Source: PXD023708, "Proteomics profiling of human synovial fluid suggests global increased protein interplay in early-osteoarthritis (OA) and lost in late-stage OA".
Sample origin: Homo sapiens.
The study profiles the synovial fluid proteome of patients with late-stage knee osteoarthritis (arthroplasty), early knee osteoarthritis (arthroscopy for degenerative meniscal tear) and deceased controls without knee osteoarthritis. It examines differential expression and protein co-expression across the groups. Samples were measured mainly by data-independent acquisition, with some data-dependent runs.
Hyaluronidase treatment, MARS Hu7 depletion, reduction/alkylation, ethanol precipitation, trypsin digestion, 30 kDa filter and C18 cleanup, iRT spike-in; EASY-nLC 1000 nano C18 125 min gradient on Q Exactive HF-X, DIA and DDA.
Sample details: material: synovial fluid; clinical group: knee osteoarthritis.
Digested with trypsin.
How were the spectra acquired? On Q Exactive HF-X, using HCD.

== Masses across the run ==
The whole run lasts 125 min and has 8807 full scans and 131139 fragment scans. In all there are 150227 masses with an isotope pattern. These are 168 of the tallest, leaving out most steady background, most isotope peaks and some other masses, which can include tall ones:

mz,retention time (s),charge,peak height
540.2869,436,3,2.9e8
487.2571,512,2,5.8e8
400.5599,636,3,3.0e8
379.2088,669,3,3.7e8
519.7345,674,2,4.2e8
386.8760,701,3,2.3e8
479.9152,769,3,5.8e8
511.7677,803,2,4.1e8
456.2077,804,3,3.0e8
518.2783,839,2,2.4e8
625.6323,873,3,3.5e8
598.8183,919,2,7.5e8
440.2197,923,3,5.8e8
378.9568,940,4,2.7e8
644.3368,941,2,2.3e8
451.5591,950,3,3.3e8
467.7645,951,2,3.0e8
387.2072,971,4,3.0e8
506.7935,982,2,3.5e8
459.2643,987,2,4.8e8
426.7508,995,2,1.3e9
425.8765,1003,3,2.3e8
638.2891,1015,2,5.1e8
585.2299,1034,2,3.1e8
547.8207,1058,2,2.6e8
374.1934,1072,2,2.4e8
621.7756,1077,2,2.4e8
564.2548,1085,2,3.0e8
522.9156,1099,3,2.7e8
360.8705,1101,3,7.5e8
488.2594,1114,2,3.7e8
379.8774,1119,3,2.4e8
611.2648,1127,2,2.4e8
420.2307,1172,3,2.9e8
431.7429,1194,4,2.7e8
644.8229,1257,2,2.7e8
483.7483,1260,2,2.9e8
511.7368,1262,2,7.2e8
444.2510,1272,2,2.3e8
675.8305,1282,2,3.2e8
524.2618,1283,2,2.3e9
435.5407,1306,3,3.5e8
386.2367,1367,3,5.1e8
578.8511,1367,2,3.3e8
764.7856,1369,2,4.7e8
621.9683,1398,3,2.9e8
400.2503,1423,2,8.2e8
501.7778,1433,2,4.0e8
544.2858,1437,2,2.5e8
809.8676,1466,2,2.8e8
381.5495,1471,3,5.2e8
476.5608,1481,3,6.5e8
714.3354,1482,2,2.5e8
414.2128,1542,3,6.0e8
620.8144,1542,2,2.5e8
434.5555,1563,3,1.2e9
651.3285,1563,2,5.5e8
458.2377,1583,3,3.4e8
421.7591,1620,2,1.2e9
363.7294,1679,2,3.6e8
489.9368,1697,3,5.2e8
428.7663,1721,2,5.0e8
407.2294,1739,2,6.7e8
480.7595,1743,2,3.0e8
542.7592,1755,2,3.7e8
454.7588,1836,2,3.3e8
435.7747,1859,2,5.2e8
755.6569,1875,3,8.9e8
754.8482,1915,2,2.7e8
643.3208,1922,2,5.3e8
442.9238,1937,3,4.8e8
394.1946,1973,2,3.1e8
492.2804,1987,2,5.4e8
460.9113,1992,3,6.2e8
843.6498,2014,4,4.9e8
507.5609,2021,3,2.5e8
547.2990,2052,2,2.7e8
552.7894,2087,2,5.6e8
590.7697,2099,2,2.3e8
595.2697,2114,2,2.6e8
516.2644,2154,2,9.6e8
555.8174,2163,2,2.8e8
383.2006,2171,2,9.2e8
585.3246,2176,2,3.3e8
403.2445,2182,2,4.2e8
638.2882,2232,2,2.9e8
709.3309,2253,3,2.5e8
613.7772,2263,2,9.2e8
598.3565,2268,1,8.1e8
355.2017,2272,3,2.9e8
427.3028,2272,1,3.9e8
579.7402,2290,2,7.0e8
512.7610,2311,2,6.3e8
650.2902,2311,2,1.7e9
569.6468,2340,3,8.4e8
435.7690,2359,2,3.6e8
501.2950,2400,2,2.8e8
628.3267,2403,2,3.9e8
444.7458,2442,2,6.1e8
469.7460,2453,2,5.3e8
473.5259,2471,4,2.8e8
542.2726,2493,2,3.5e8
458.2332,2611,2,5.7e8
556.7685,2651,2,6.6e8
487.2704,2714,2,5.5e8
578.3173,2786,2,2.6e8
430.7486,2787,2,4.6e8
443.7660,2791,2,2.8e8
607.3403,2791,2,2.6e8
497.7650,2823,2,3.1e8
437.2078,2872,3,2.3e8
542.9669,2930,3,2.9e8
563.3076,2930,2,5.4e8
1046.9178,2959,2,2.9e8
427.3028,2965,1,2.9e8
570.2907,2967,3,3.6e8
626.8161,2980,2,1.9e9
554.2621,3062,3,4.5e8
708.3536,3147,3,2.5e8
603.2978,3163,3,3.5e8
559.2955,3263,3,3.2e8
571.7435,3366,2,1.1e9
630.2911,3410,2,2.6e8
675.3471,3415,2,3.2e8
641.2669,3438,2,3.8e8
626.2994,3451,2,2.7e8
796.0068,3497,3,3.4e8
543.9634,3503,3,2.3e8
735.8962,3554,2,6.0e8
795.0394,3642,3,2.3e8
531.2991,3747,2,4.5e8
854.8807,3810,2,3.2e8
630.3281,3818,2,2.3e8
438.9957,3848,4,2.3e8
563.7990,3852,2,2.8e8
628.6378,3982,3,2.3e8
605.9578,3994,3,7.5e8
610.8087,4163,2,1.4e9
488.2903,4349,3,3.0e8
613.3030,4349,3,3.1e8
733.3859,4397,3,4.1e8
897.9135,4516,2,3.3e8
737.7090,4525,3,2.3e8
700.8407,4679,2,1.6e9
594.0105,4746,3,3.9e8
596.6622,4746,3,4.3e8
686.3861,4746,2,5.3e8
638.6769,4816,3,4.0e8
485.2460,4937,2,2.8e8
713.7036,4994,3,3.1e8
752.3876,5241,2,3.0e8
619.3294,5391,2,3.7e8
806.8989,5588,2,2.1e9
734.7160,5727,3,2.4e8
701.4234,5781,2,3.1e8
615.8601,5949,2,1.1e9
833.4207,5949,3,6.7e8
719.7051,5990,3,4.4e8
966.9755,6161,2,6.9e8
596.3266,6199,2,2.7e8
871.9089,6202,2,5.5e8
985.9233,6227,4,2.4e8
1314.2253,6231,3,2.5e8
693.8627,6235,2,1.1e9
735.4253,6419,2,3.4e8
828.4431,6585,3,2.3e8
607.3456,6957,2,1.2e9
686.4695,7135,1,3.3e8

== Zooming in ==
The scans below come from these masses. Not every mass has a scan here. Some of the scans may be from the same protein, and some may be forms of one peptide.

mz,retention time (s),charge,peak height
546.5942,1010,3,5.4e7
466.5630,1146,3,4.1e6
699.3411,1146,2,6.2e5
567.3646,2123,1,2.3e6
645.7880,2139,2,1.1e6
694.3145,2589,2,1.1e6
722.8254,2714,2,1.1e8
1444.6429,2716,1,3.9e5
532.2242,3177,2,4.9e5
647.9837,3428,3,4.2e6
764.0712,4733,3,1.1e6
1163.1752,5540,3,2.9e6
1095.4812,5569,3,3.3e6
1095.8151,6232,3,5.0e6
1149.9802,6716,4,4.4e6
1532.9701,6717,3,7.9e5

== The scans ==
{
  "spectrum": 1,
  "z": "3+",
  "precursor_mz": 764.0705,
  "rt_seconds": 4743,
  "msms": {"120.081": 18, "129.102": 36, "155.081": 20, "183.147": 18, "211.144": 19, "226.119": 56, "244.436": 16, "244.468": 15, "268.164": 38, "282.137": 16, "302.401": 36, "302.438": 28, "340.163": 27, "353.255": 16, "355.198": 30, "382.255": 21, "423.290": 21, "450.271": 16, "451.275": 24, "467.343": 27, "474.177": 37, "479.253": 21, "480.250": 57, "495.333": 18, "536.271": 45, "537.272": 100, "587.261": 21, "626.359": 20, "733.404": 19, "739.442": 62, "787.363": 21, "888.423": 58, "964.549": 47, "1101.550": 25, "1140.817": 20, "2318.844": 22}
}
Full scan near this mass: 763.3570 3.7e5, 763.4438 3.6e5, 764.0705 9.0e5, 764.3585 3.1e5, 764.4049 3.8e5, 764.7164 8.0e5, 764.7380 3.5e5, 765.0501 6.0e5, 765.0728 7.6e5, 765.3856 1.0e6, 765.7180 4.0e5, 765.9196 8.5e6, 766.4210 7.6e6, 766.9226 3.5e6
Identified fragments: y4 474.177 | y5 587.261 | y7 787.363 | y8 888.423 | y10 1101.550 | b6 626.359 | b7 739.442 | b9 964.549 | internal PQN 340.163
Matches:
1. LNAAK(+57.02)ALPQPQNVTSLLGC(+57.02)TH: 30%
2. (+57.02)-LNAAKALPQPQNVTSLLGC(+57.02)TH: 10%
3. something else: 60%
Source protein: Hemopexin (HPX, P02790), if the peptide is right

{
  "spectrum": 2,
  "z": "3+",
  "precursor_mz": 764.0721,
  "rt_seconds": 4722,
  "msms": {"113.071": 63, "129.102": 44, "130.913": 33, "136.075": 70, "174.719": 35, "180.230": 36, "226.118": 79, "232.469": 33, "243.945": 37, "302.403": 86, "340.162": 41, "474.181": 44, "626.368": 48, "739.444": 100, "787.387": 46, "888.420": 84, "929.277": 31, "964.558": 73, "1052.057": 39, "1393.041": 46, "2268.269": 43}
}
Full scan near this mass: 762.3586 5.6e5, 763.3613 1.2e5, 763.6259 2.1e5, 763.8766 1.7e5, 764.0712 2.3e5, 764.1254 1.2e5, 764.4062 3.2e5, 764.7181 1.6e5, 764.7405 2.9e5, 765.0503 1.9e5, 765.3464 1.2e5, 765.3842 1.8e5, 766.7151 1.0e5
Identified fragments: y4 474.181 | y7 787.387 | y8 888.420 | b6 626.368 | b7 739.444 | b9 964.558 | internal PQN 340.162
Matches:
1. LNAAK(+57.02)ALPQPQNVTSLLGC(+57.02)TH: 30%
2. (+57.02)-LNAAKALPQPQNVTSLLGC(+57.02)TH: 10%
3. something else: 60%
Source protein: Hemopexin (HPX, P02790), if the peptide is right

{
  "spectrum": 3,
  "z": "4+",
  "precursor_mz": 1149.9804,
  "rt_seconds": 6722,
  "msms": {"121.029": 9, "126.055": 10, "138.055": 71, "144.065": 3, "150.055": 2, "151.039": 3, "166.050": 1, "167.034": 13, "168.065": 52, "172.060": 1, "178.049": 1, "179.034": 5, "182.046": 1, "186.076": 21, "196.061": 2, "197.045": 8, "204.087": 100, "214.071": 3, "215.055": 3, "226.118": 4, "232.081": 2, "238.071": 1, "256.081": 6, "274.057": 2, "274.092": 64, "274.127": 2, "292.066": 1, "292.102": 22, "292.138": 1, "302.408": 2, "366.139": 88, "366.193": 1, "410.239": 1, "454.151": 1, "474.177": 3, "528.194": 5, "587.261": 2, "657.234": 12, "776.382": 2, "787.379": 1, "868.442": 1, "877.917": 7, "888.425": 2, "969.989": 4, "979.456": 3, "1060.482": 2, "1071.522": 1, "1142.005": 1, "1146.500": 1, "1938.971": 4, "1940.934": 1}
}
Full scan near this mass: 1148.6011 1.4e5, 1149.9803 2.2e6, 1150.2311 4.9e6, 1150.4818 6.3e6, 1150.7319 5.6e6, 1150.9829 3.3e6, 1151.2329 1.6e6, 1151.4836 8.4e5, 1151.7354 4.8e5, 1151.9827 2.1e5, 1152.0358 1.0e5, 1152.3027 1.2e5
Identified fragments: y4 474.177 | y5 587.261 | y7 787.379 | y8 888.425 | y14(2+) 776.382 | b4 410.239 | oxonium HexNAc fragment 138.055 | oxonium HexNAc fragment 144.065 | oxonium HexNAc-2H2O 168.065 | oxonium HexNAc-H2O 186.076 | oxonium HexNAc 204.087 | oxonium NeuAc-H2O 274.092 | oxonium NeuAc 292.102 | oxonium HexHexNAc 366.139 | oxonium Hex2HexNAc 528.194 | oxonium HexHexNAcNeuAc 657.234 | Y0(2+) 868.442 | Y1(2+) 969.989 | Y2(2+) 1071.522 | Y1 1938.971 | internal PQ 226.118
Matches:
1. ALPQPQN(+2861.00)VTSLLGC(+57.02)TH: 90%
Source protein: Hemopexin (HPX, P02790)

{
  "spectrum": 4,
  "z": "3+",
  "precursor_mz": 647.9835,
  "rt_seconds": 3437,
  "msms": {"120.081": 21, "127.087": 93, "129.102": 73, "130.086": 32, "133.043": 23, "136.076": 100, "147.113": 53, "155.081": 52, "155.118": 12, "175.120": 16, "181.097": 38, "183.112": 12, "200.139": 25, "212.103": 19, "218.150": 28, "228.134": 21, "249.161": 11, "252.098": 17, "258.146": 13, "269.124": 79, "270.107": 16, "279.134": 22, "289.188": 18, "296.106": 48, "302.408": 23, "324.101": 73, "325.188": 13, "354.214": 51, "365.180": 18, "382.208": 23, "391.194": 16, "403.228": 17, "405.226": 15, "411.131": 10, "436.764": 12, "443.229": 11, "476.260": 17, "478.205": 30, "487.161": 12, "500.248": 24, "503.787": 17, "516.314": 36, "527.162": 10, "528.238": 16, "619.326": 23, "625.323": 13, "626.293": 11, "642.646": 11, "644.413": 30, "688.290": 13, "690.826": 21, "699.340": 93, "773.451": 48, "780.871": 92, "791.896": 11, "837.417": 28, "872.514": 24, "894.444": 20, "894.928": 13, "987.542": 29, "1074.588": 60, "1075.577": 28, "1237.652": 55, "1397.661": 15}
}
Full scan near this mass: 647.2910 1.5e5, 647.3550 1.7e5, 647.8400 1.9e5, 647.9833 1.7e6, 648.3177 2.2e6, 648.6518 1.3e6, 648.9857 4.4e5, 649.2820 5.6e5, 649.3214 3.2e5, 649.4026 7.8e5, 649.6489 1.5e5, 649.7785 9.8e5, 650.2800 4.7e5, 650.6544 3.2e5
Identified fragments: y1 147.113 | y2 218.150 | y3 289.188 | y4 403.228 | y5 516.314 | y6 644.413 | y7 773.451 | y8 872.514 | y8(2+) 436.764 | y9 987.542 | y10 1074.588 | y11 1237.652 | y11(2+) 619.326 | y12 1397.661 | y12(2+) 699.340 | y13(2+) 780.871 | y14(2+) 837.417 | y15(2+) 894.444 | b2 155.081 | b3 269.124 | b4 382.208 | y1-H2O 129.102 | y1-NH3 130.086 | y2-H2O 200.139 | y12-NH3(2+) 690.826 | b3-NH3 252.098 | b4-NH3 365.180 | a2 127.087 | a4 354.214 | internal PN 212.103 | internal NL 228.134 | internal EK 258.146 | internal YC(+57.02)-CO 296.106 | internal YC(+57.02) 324.101 | internal PNL 325.188 | internal C(+57.02)YS 411.131 | internal YC(+57.02)Y 487.161 | imm(C(cam)) 133.043 | imm(Y) 136.076
Matches:
1. GPNLYC(+57.02)YSDVEKLNAAK: 99%
Source protein: Hemopexin (HPX, P02790)

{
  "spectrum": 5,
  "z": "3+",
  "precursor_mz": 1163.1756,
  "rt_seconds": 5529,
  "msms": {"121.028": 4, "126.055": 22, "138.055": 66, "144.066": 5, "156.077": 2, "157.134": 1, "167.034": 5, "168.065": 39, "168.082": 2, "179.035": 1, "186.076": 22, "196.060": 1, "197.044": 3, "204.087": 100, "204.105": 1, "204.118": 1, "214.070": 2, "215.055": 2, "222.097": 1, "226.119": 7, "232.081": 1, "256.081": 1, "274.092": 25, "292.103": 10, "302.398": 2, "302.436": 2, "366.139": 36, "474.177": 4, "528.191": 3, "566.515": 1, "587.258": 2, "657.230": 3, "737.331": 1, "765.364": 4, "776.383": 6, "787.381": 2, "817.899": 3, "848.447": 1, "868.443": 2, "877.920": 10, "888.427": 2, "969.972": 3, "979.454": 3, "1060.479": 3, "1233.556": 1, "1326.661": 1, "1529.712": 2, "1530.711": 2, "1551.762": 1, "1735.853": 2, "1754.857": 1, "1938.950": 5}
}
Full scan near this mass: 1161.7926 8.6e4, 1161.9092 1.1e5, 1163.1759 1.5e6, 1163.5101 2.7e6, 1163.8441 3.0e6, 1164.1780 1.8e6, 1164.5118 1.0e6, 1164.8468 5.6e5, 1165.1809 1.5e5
Identified fragments: y1 156.077 | y4 474.177 | y5 587.258 | y7 787.381 | y8 888.427 | y12 1326.661 | y14 1551.762 | y14(2+) 776.383 | a2 157.134 | oxonium HexNAc fragment 138.055 | oxonium HexNAc fragment 144.066 | oxonium HexNAc-2H2O 168.065 | oxonium HexNAc-H2O 186.076 | oxonium HexNAc 204.087 | oxonium NeuAc-H2O 274.092 | oxonium NeuAc 292.103 | oxonium HexHexNAc 366.139 | oxonium Hex2HexNAc 528.191 | oxonium HexHexNAcNeuAc 657.230 | Y0(2+) 868.443 | Y1(2+) 969.972 | Y0 1735.853 | Y1 1938.950 | internal PQ 226.119
Matches:
1. ALPQPQN(+1751.62)VTSLLGC(+57.02)TH: 90%
Source protein: Hemopexin (HPX, P02790)

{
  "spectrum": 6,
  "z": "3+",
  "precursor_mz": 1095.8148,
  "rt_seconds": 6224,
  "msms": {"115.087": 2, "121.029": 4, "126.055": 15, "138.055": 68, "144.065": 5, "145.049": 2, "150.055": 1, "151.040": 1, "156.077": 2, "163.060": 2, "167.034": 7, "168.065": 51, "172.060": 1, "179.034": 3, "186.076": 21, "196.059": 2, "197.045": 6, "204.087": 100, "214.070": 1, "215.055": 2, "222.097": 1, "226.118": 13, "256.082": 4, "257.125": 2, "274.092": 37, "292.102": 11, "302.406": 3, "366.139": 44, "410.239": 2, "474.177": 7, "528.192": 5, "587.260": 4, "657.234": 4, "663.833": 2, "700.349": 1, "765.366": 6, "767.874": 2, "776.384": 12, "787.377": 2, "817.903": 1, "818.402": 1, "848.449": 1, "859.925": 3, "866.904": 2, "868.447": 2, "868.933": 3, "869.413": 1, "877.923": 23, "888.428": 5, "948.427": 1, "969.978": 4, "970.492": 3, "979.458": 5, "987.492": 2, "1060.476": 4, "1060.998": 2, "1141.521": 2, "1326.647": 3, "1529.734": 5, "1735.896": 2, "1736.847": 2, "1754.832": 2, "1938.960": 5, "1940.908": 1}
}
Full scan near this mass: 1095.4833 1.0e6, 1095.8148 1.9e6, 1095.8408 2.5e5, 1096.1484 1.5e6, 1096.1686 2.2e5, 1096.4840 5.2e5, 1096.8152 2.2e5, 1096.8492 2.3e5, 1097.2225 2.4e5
Identified fragments: y1 156.077 | y2 257.125 | y4 474.177 | y5 587.260 | y6 700.349 | y7 787.377 | y8 888.428 | y9 987.492 | y12 1326.647 | y12(2+) 663.833 | y14(2+) 776.384 | b4 410.239 | y14-NH3(2+) 767.874 | oxonium HexNAc fragment 138.055 | oxonium HexNAc fragment 144.065 | oxonium HexNAc-2H2O 168.065 | oxonium HexNAc-H2O 186.076 | oxonium HexNAc 204.087 | oxonium NeuAc-H2O 274.092 | oxonium NeuAc 292.102 | oxonium HexHexNAc 366.139 | oxonium Hex2HexNAc 528.192 | oxonium HexHexNAcNeuAc 657.234 | Y0(2+) 868.447 | Y1(2+) 969.978 | Y0 1735.896 | Y1 1938.960 | internal PQ 226.118
Matches:
1. ALPQPQN(+1548.54)VTSLLGC(+57.02)TH at M+1: 90%
Source protein: Hemopexin (HPX, P02790)

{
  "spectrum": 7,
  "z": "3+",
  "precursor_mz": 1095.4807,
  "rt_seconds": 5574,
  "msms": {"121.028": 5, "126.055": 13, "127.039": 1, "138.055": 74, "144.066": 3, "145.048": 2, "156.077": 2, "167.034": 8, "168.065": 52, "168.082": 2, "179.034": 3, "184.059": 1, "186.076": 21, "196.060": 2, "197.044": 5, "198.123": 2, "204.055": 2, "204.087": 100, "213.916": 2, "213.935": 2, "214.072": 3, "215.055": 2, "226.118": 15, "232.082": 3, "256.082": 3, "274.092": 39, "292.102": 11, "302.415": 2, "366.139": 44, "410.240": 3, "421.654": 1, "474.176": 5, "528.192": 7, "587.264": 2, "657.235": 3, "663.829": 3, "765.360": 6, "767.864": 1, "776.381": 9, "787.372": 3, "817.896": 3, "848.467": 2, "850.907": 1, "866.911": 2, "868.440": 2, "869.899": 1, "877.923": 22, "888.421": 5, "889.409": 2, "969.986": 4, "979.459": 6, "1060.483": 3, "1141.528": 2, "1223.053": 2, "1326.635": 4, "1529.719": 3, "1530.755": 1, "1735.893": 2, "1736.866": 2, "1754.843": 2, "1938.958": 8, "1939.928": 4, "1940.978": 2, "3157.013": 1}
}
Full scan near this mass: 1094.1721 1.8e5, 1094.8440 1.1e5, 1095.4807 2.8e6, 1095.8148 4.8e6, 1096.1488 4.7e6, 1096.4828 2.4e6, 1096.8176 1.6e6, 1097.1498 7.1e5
Identified fragments: y1 156.077 | y4 474.176 | y5 587.264 | y7 787.372 | y8 888.421 | y12 1326.635 | y12(2+) 663.829 | y14(2+) 776.381 | b4 410.240 | b8 848.467 | y14-NH3(2+) 767.864 | oxonium HexNAc fragment 138.055 | oxonium HexNAc fragment 144.066 | oxonium HexNAc-2H2O 168.065 | oxonium HexNAc-H2O 186.076 | oxonium HexNAc 204.087 | oxonium NeuAc-H2O 274.092 | oxonium NeuAc 292.102 | oxonium HexHexNAc 366.139 | oxonium Hex2HexNAc 528.192 | oxonium HexHexNAcNeuAc 657.235 | Y0(2+) 868.440 | Y1(2+) 969.986 | Y0 1735.893 | Y1 1938.958 | internal PQ-CO 198.123 | internal PQ 226.118
Matches:
1. ALPQPQN(+1548.54)VTSLLGC(+57.02)TH: 90%
Source protein: Hemopexin (HPX, P02790)

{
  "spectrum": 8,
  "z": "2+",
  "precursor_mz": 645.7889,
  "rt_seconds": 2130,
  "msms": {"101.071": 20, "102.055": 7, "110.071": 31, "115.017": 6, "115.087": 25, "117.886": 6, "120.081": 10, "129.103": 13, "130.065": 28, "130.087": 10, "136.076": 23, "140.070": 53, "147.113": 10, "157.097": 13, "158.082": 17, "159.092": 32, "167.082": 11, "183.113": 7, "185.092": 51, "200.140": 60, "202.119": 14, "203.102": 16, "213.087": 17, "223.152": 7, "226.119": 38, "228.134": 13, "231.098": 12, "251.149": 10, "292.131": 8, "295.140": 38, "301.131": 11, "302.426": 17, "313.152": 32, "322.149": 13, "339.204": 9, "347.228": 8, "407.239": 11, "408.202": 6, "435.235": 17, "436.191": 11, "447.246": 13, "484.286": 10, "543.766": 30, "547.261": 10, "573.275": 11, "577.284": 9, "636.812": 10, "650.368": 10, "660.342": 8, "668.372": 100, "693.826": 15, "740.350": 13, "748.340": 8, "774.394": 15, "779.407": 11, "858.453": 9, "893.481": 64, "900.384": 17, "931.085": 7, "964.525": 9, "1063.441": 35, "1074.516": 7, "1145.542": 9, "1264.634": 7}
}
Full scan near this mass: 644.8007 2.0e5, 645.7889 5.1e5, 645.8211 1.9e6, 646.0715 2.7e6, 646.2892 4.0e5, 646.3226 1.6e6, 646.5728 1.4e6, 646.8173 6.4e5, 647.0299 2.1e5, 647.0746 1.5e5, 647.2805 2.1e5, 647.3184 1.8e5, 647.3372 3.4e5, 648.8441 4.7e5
Identified fragments: y1 147.113 | y5 577.284 | y6 740.350 | y7 900.384 | y8 1063.441 | b2 228.134 | y1-H2O 129.103 | y1-NH3 130.087 | a2 200.140 | imm(E) 102.055 | imm(Y) 136.076
Matches:
1. NLYC(+57.02)YSDVEK: 90%
Source protein: Hemopexin (HPX, P02790)

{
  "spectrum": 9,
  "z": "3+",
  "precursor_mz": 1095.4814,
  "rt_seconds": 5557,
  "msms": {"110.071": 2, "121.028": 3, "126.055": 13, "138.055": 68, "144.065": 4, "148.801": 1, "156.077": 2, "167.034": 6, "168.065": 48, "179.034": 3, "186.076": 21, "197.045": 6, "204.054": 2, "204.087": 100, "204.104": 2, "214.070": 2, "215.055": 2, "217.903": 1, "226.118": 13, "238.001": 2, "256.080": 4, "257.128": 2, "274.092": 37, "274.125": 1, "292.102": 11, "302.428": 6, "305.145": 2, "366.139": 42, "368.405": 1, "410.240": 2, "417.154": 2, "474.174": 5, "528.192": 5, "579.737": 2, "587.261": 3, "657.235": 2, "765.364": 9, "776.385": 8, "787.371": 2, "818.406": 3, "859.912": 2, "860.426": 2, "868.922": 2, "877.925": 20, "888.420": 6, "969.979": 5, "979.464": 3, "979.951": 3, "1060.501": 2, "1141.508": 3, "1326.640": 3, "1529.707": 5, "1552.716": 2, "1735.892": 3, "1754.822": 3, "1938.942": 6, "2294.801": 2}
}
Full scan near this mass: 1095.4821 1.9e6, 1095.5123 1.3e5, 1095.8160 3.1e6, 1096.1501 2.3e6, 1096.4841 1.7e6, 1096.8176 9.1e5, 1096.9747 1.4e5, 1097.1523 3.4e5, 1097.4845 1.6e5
Identified fragments: y1 156.077 | y2 257.128 | y3 417.154 | y4 474.174 | y5 587.261 | y7 787.371 | y8 888.420 | y12 1326.640 | y14(2+) 776.385 | b4 410.240 | oxonium HexNAc fragment 138.055 | oxonium HexNAc fragment 144.065 | oxonium HexNAc-2H2O 168.065 | oxonium HexNAc-H2O 186.076 | oxonium HexNAc 204.087 | oxonium NeuAc-H2O 274.092 | oxonium NeuAc 292.102 | oxonium HexHexNAc 366.139 | oxonium Hex2HexNAc 528.192 | oxonium HexHexNAcNeuAc 657.235 | Y1(2+) 969.979 | Y0 1735.892 | Y1 1938.942 | internal PQ 226.118 | imm(H) 110.071
Matches:
1. ALPQPQN(+1548.54)VTSLLGC(+57.02)TH: 90%
Source protein: Hemopexin (HPX, P02790)

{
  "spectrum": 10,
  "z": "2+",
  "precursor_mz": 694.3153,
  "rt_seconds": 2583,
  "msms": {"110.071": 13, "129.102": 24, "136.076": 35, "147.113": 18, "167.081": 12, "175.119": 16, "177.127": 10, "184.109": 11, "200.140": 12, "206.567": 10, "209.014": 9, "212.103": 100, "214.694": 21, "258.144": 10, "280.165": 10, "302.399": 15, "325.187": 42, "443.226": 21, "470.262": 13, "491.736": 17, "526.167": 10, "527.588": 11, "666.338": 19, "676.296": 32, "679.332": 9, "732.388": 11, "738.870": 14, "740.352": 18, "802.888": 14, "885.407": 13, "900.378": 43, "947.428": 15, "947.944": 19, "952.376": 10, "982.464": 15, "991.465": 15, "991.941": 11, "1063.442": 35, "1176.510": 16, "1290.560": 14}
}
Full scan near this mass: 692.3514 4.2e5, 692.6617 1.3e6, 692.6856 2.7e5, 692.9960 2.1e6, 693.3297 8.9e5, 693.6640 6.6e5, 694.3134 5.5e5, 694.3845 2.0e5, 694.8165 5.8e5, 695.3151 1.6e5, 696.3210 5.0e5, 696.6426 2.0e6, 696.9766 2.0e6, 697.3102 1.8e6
Against scan 8, this peptide measures about 97.05 Da heavier. Shared peaks include that scan's y1, y6, y7 and y8. Moved by the same mass: scan 8's b2 to 325.187 (b3 here).
Identified fragments: y1 147.113 | y6 740.352 | y7 900.378 | y8 1063.442 | y9 1176.510 | y10 1290.560 | b2 212.103 | b3 325.187 | y1-H2O 129.102 | y2-H2O 258.144 | a2 184.109 | imm(Y) 136.076
Matches:
1. PNLYC(+57.02)YSDVEK: 99%
Source protein: Hemopexin (HPX, P02790)

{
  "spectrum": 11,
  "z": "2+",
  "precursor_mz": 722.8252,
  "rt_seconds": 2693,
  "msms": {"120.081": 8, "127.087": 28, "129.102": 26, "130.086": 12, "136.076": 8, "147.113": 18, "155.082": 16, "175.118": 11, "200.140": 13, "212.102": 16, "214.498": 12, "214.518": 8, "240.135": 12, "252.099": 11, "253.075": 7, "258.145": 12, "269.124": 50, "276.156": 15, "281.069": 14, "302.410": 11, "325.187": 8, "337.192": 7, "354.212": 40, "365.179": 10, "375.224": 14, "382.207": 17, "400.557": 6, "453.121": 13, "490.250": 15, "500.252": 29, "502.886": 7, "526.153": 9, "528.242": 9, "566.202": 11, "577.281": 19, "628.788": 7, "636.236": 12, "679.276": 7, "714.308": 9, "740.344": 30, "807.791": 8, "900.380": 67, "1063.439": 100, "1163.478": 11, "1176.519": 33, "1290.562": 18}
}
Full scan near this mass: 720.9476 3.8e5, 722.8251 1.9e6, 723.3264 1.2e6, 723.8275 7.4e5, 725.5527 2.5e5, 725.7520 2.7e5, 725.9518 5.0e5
Against scan 10, this peptide measures about 57.02 Da heavier. Shared peaks include that scan's y1, y6, y7, y8, y9 and y10. Shifted by that mass: that scan's b2 to 269.124 (b3 here), b3 to 382.207 (b4 here).
Identified fragments: y1 147.113 | y2 276.156 | y3 375.224 | y4 490.250 | y5 577.281 | y6 740.344 | y7 900.380 | y8 1063.439 | y9 1176.519 | y10 1290.562 | b2 155.082 | b3 269.124 | b4 382.207 | y1-H2O 129.102 | y1-NH3 130.086 | y2-H2O 258.145 | b3-NH3 252.099 | b4-NH3 365.179 | b5-NH3 528.242 | a2 127.087 | a4 354.212 | precursor-NH3(2+) 714.308 | internal PN 212.102 | internal PNL 325.187 | imm(Y) 136.076
Matches:
1. GPNLYC(+57.02)YSDVEK: 99%
Source protein: Hemopexin (HPX, P02790)

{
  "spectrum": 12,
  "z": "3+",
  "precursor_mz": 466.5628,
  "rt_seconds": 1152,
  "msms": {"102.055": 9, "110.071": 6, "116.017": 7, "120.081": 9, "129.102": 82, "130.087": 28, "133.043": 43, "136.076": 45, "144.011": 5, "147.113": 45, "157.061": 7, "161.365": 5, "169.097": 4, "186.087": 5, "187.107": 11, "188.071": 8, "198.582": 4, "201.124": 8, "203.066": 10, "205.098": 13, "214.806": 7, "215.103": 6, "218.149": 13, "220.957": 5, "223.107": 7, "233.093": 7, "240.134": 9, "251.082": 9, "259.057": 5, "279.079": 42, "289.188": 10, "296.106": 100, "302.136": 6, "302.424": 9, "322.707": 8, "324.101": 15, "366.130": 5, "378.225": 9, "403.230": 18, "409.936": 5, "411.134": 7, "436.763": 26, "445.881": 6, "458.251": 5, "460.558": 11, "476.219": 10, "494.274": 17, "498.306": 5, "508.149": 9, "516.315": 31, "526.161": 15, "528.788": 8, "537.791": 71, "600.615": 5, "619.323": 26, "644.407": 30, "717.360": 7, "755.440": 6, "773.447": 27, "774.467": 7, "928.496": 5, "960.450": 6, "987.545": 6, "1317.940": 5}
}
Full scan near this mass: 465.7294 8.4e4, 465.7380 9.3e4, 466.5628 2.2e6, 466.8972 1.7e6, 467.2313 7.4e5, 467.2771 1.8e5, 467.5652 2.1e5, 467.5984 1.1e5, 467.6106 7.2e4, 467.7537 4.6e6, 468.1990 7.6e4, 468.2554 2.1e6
Relative to scan 4, the neutral mass is about 544.26 Da lighter. Shared peaks include that scan's y3, y4, y5, y6, y7, y8(2+), y9 and y11(2+).
Identified fragments: y1 147.113 | y2 218.149 | y3 289.188 | y4 403.230 | y5 516.315 | y6 644.407 | y6(2+) 322.707 | y7 773.447 | y8(2+) 436.763 | y9 987.545 | y9(2+) 494.274 | y10(2+) 537.791 | y11(2+) 619.323 | b2 324.101 | b3 411.134 | b4 526.161 | y1-H2O 129.102 | y1-NH3 130.087 | y2-NH3 201.124 | y7-H2O 755.440 | y7-H2O(2+) 378.225 | y10-H2O(2+) 528.788 | b4-H2O 508.149 | a1 133.043 | a2 296.106 | precursor-H2O(3+) 460.558 | internal NA 186.087 | internal DV-CO 187.107 | internal SD 203.066 | internal DV 215.103 | internal SDV 302.136 | internal YSD 366.130 | imm(E) 102.055 | imm(Y) 136.076
Matches:
1. C(+57.02)YSDVEKLNAAK: 99%
Source protein: Hemopexin (HPX, P02790)

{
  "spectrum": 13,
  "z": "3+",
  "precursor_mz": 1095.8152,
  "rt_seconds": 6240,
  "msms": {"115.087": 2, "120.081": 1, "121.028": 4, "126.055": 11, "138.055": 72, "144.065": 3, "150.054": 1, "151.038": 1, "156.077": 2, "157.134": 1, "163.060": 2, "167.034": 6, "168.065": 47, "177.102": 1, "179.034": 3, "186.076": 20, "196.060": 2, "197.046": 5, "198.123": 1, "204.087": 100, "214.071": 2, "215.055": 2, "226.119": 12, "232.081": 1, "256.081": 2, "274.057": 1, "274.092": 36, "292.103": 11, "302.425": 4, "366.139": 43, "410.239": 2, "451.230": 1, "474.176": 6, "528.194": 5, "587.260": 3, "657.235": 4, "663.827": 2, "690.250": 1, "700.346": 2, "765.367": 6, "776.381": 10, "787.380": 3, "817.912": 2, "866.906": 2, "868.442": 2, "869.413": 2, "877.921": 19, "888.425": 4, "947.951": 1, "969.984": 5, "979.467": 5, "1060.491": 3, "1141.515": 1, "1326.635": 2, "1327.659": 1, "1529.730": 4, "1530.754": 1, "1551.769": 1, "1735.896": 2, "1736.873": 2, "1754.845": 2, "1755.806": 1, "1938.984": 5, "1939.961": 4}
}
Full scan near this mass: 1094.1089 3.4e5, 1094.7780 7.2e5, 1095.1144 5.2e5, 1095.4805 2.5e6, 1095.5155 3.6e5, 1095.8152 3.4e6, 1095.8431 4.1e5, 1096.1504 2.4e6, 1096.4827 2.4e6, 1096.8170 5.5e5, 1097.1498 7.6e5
Identified fragments: y1 156.077 | y4 474.176 | y5 587.260 | y6 700.346 | y7 787.380 | y8 888.425 | y12 1326.635 | y12(2+) 663.827 | y14 1551.769 | y14(2+) 776.381 | b4 410.239 | a2 157.134 | oxonium HexNAc fragment 138.055 | oxonium HexNAc fragment 144.065 | oxonium HexNAc-2H2O 168.065 | oxonium HexNAc-H2O 186.076 | oxonium HexNAc 204.087 | oxonium NeuAc-H2O 274.092 | oxonium NeuAc 292.103 | oxonium HexHexNAc 366.139 | oxonium Hex2HexNAc 528.194 | oxonium HexHexNAcNeuAc 657.235 | Y0(2+) 868.442 | Y1(2+) 969.984 | internal PQ-CO 198.123 | internal PQ 226.119 | internal PQPQ 451.230
Matches:
1. ALPQPQN(+1548.54)VTSLLGC(+57.02)TH at M+1: 90%
Source protein: Hemopexin (HPX, P02790)

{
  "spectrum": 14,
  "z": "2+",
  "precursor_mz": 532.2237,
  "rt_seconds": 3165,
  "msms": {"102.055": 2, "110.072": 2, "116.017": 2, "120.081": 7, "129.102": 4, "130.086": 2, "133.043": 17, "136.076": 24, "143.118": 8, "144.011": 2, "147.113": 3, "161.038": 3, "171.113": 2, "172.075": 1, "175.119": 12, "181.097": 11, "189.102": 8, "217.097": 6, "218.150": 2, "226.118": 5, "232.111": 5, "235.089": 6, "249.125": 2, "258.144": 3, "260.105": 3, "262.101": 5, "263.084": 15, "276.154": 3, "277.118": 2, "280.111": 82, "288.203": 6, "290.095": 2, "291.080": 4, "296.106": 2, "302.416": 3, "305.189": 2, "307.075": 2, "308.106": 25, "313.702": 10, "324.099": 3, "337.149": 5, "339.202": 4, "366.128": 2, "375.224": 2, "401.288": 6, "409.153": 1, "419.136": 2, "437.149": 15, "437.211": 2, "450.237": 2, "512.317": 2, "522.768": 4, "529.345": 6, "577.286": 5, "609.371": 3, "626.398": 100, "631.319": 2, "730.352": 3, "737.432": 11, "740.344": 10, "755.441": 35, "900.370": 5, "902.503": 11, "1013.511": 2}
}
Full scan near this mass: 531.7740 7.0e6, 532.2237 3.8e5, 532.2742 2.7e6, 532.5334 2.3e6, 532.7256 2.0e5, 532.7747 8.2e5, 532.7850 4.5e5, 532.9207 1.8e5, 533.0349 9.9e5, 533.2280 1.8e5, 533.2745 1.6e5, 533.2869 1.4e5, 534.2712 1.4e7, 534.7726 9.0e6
Compared with scan 8, this peptide measures about 227.13 Da lighter. Shared peaks include scan 8's y1, y5, y6 and y7.
Identified fragments: y1 147.113 | y2 276.154 | y3 375.224 | y5 577.286 | y6 740.344 | y7 900.370 | b2 324.099 | y1-H2O 129.102 | y1-NH3 130.086 | y2-H2O 258.144 | a2 296.106 | imm(E) 102.055 | imm(C(cam)) 133.043 | imm(Y) 136.076
Matches:
1. YC(+57.02)YSDVEK: 90%
Source protein: Hemopexin (HPX, P02790)

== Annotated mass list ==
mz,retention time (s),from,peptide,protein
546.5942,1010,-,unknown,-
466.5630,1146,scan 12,C(+57.02)YSDVEKLNAAK,HPX
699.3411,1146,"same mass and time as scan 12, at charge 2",C(+57.02)YSDVEKLNAAK,HPX
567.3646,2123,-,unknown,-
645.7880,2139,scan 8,NLYC(+57.02)YSDVEK,HPX
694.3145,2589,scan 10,PNLYC(+57.02)YSDVEK,HPX
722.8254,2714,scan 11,GPNLYC(+57.02)YSDVEK,HPX
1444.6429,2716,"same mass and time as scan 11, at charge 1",GPNLYC(+57.02)YSDVEK,HPX
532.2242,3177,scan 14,YC(+57.02)YSDVEK,HPX
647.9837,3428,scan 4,GPNLYC(+57.02)YSDVEKLNAAK,HPX
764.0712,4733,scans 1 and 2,LNAAK(+57.02)ALPQPQNVTSLLGC(+57.02)TH (only a guess),"HPX, if the peptide is right"
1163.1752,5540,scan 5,ALPQPQN(+1751.62)VTSLLGC(+57.02)TH,HPX
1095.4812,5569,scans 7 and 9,ALPQPQN(+1548.54)VTSLLGC(+57.02)TH,HPX
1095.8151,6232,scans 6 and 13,ALPQPQN(+1548.54)VTSLLGC(+57.02)TH at M+1,HPX
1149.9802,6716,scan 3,ALPQPQN(+2861.00)VTSLLGC(+57.02)TH,HPX
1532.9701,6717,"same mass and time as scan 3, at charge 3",ALPQPQN(+2861.00)VTSLLGC(+57.02)TH,HPX

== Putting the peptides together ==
- Scans 3, 4, 5, 6, 7, 8, 9, 10, 11, 12, 13 and 14: 7 peptides of Hemopexin (HPX, P02790). These scans cover residues 430-462 of its 462 residues. Scans 1 and 2 may belong here too.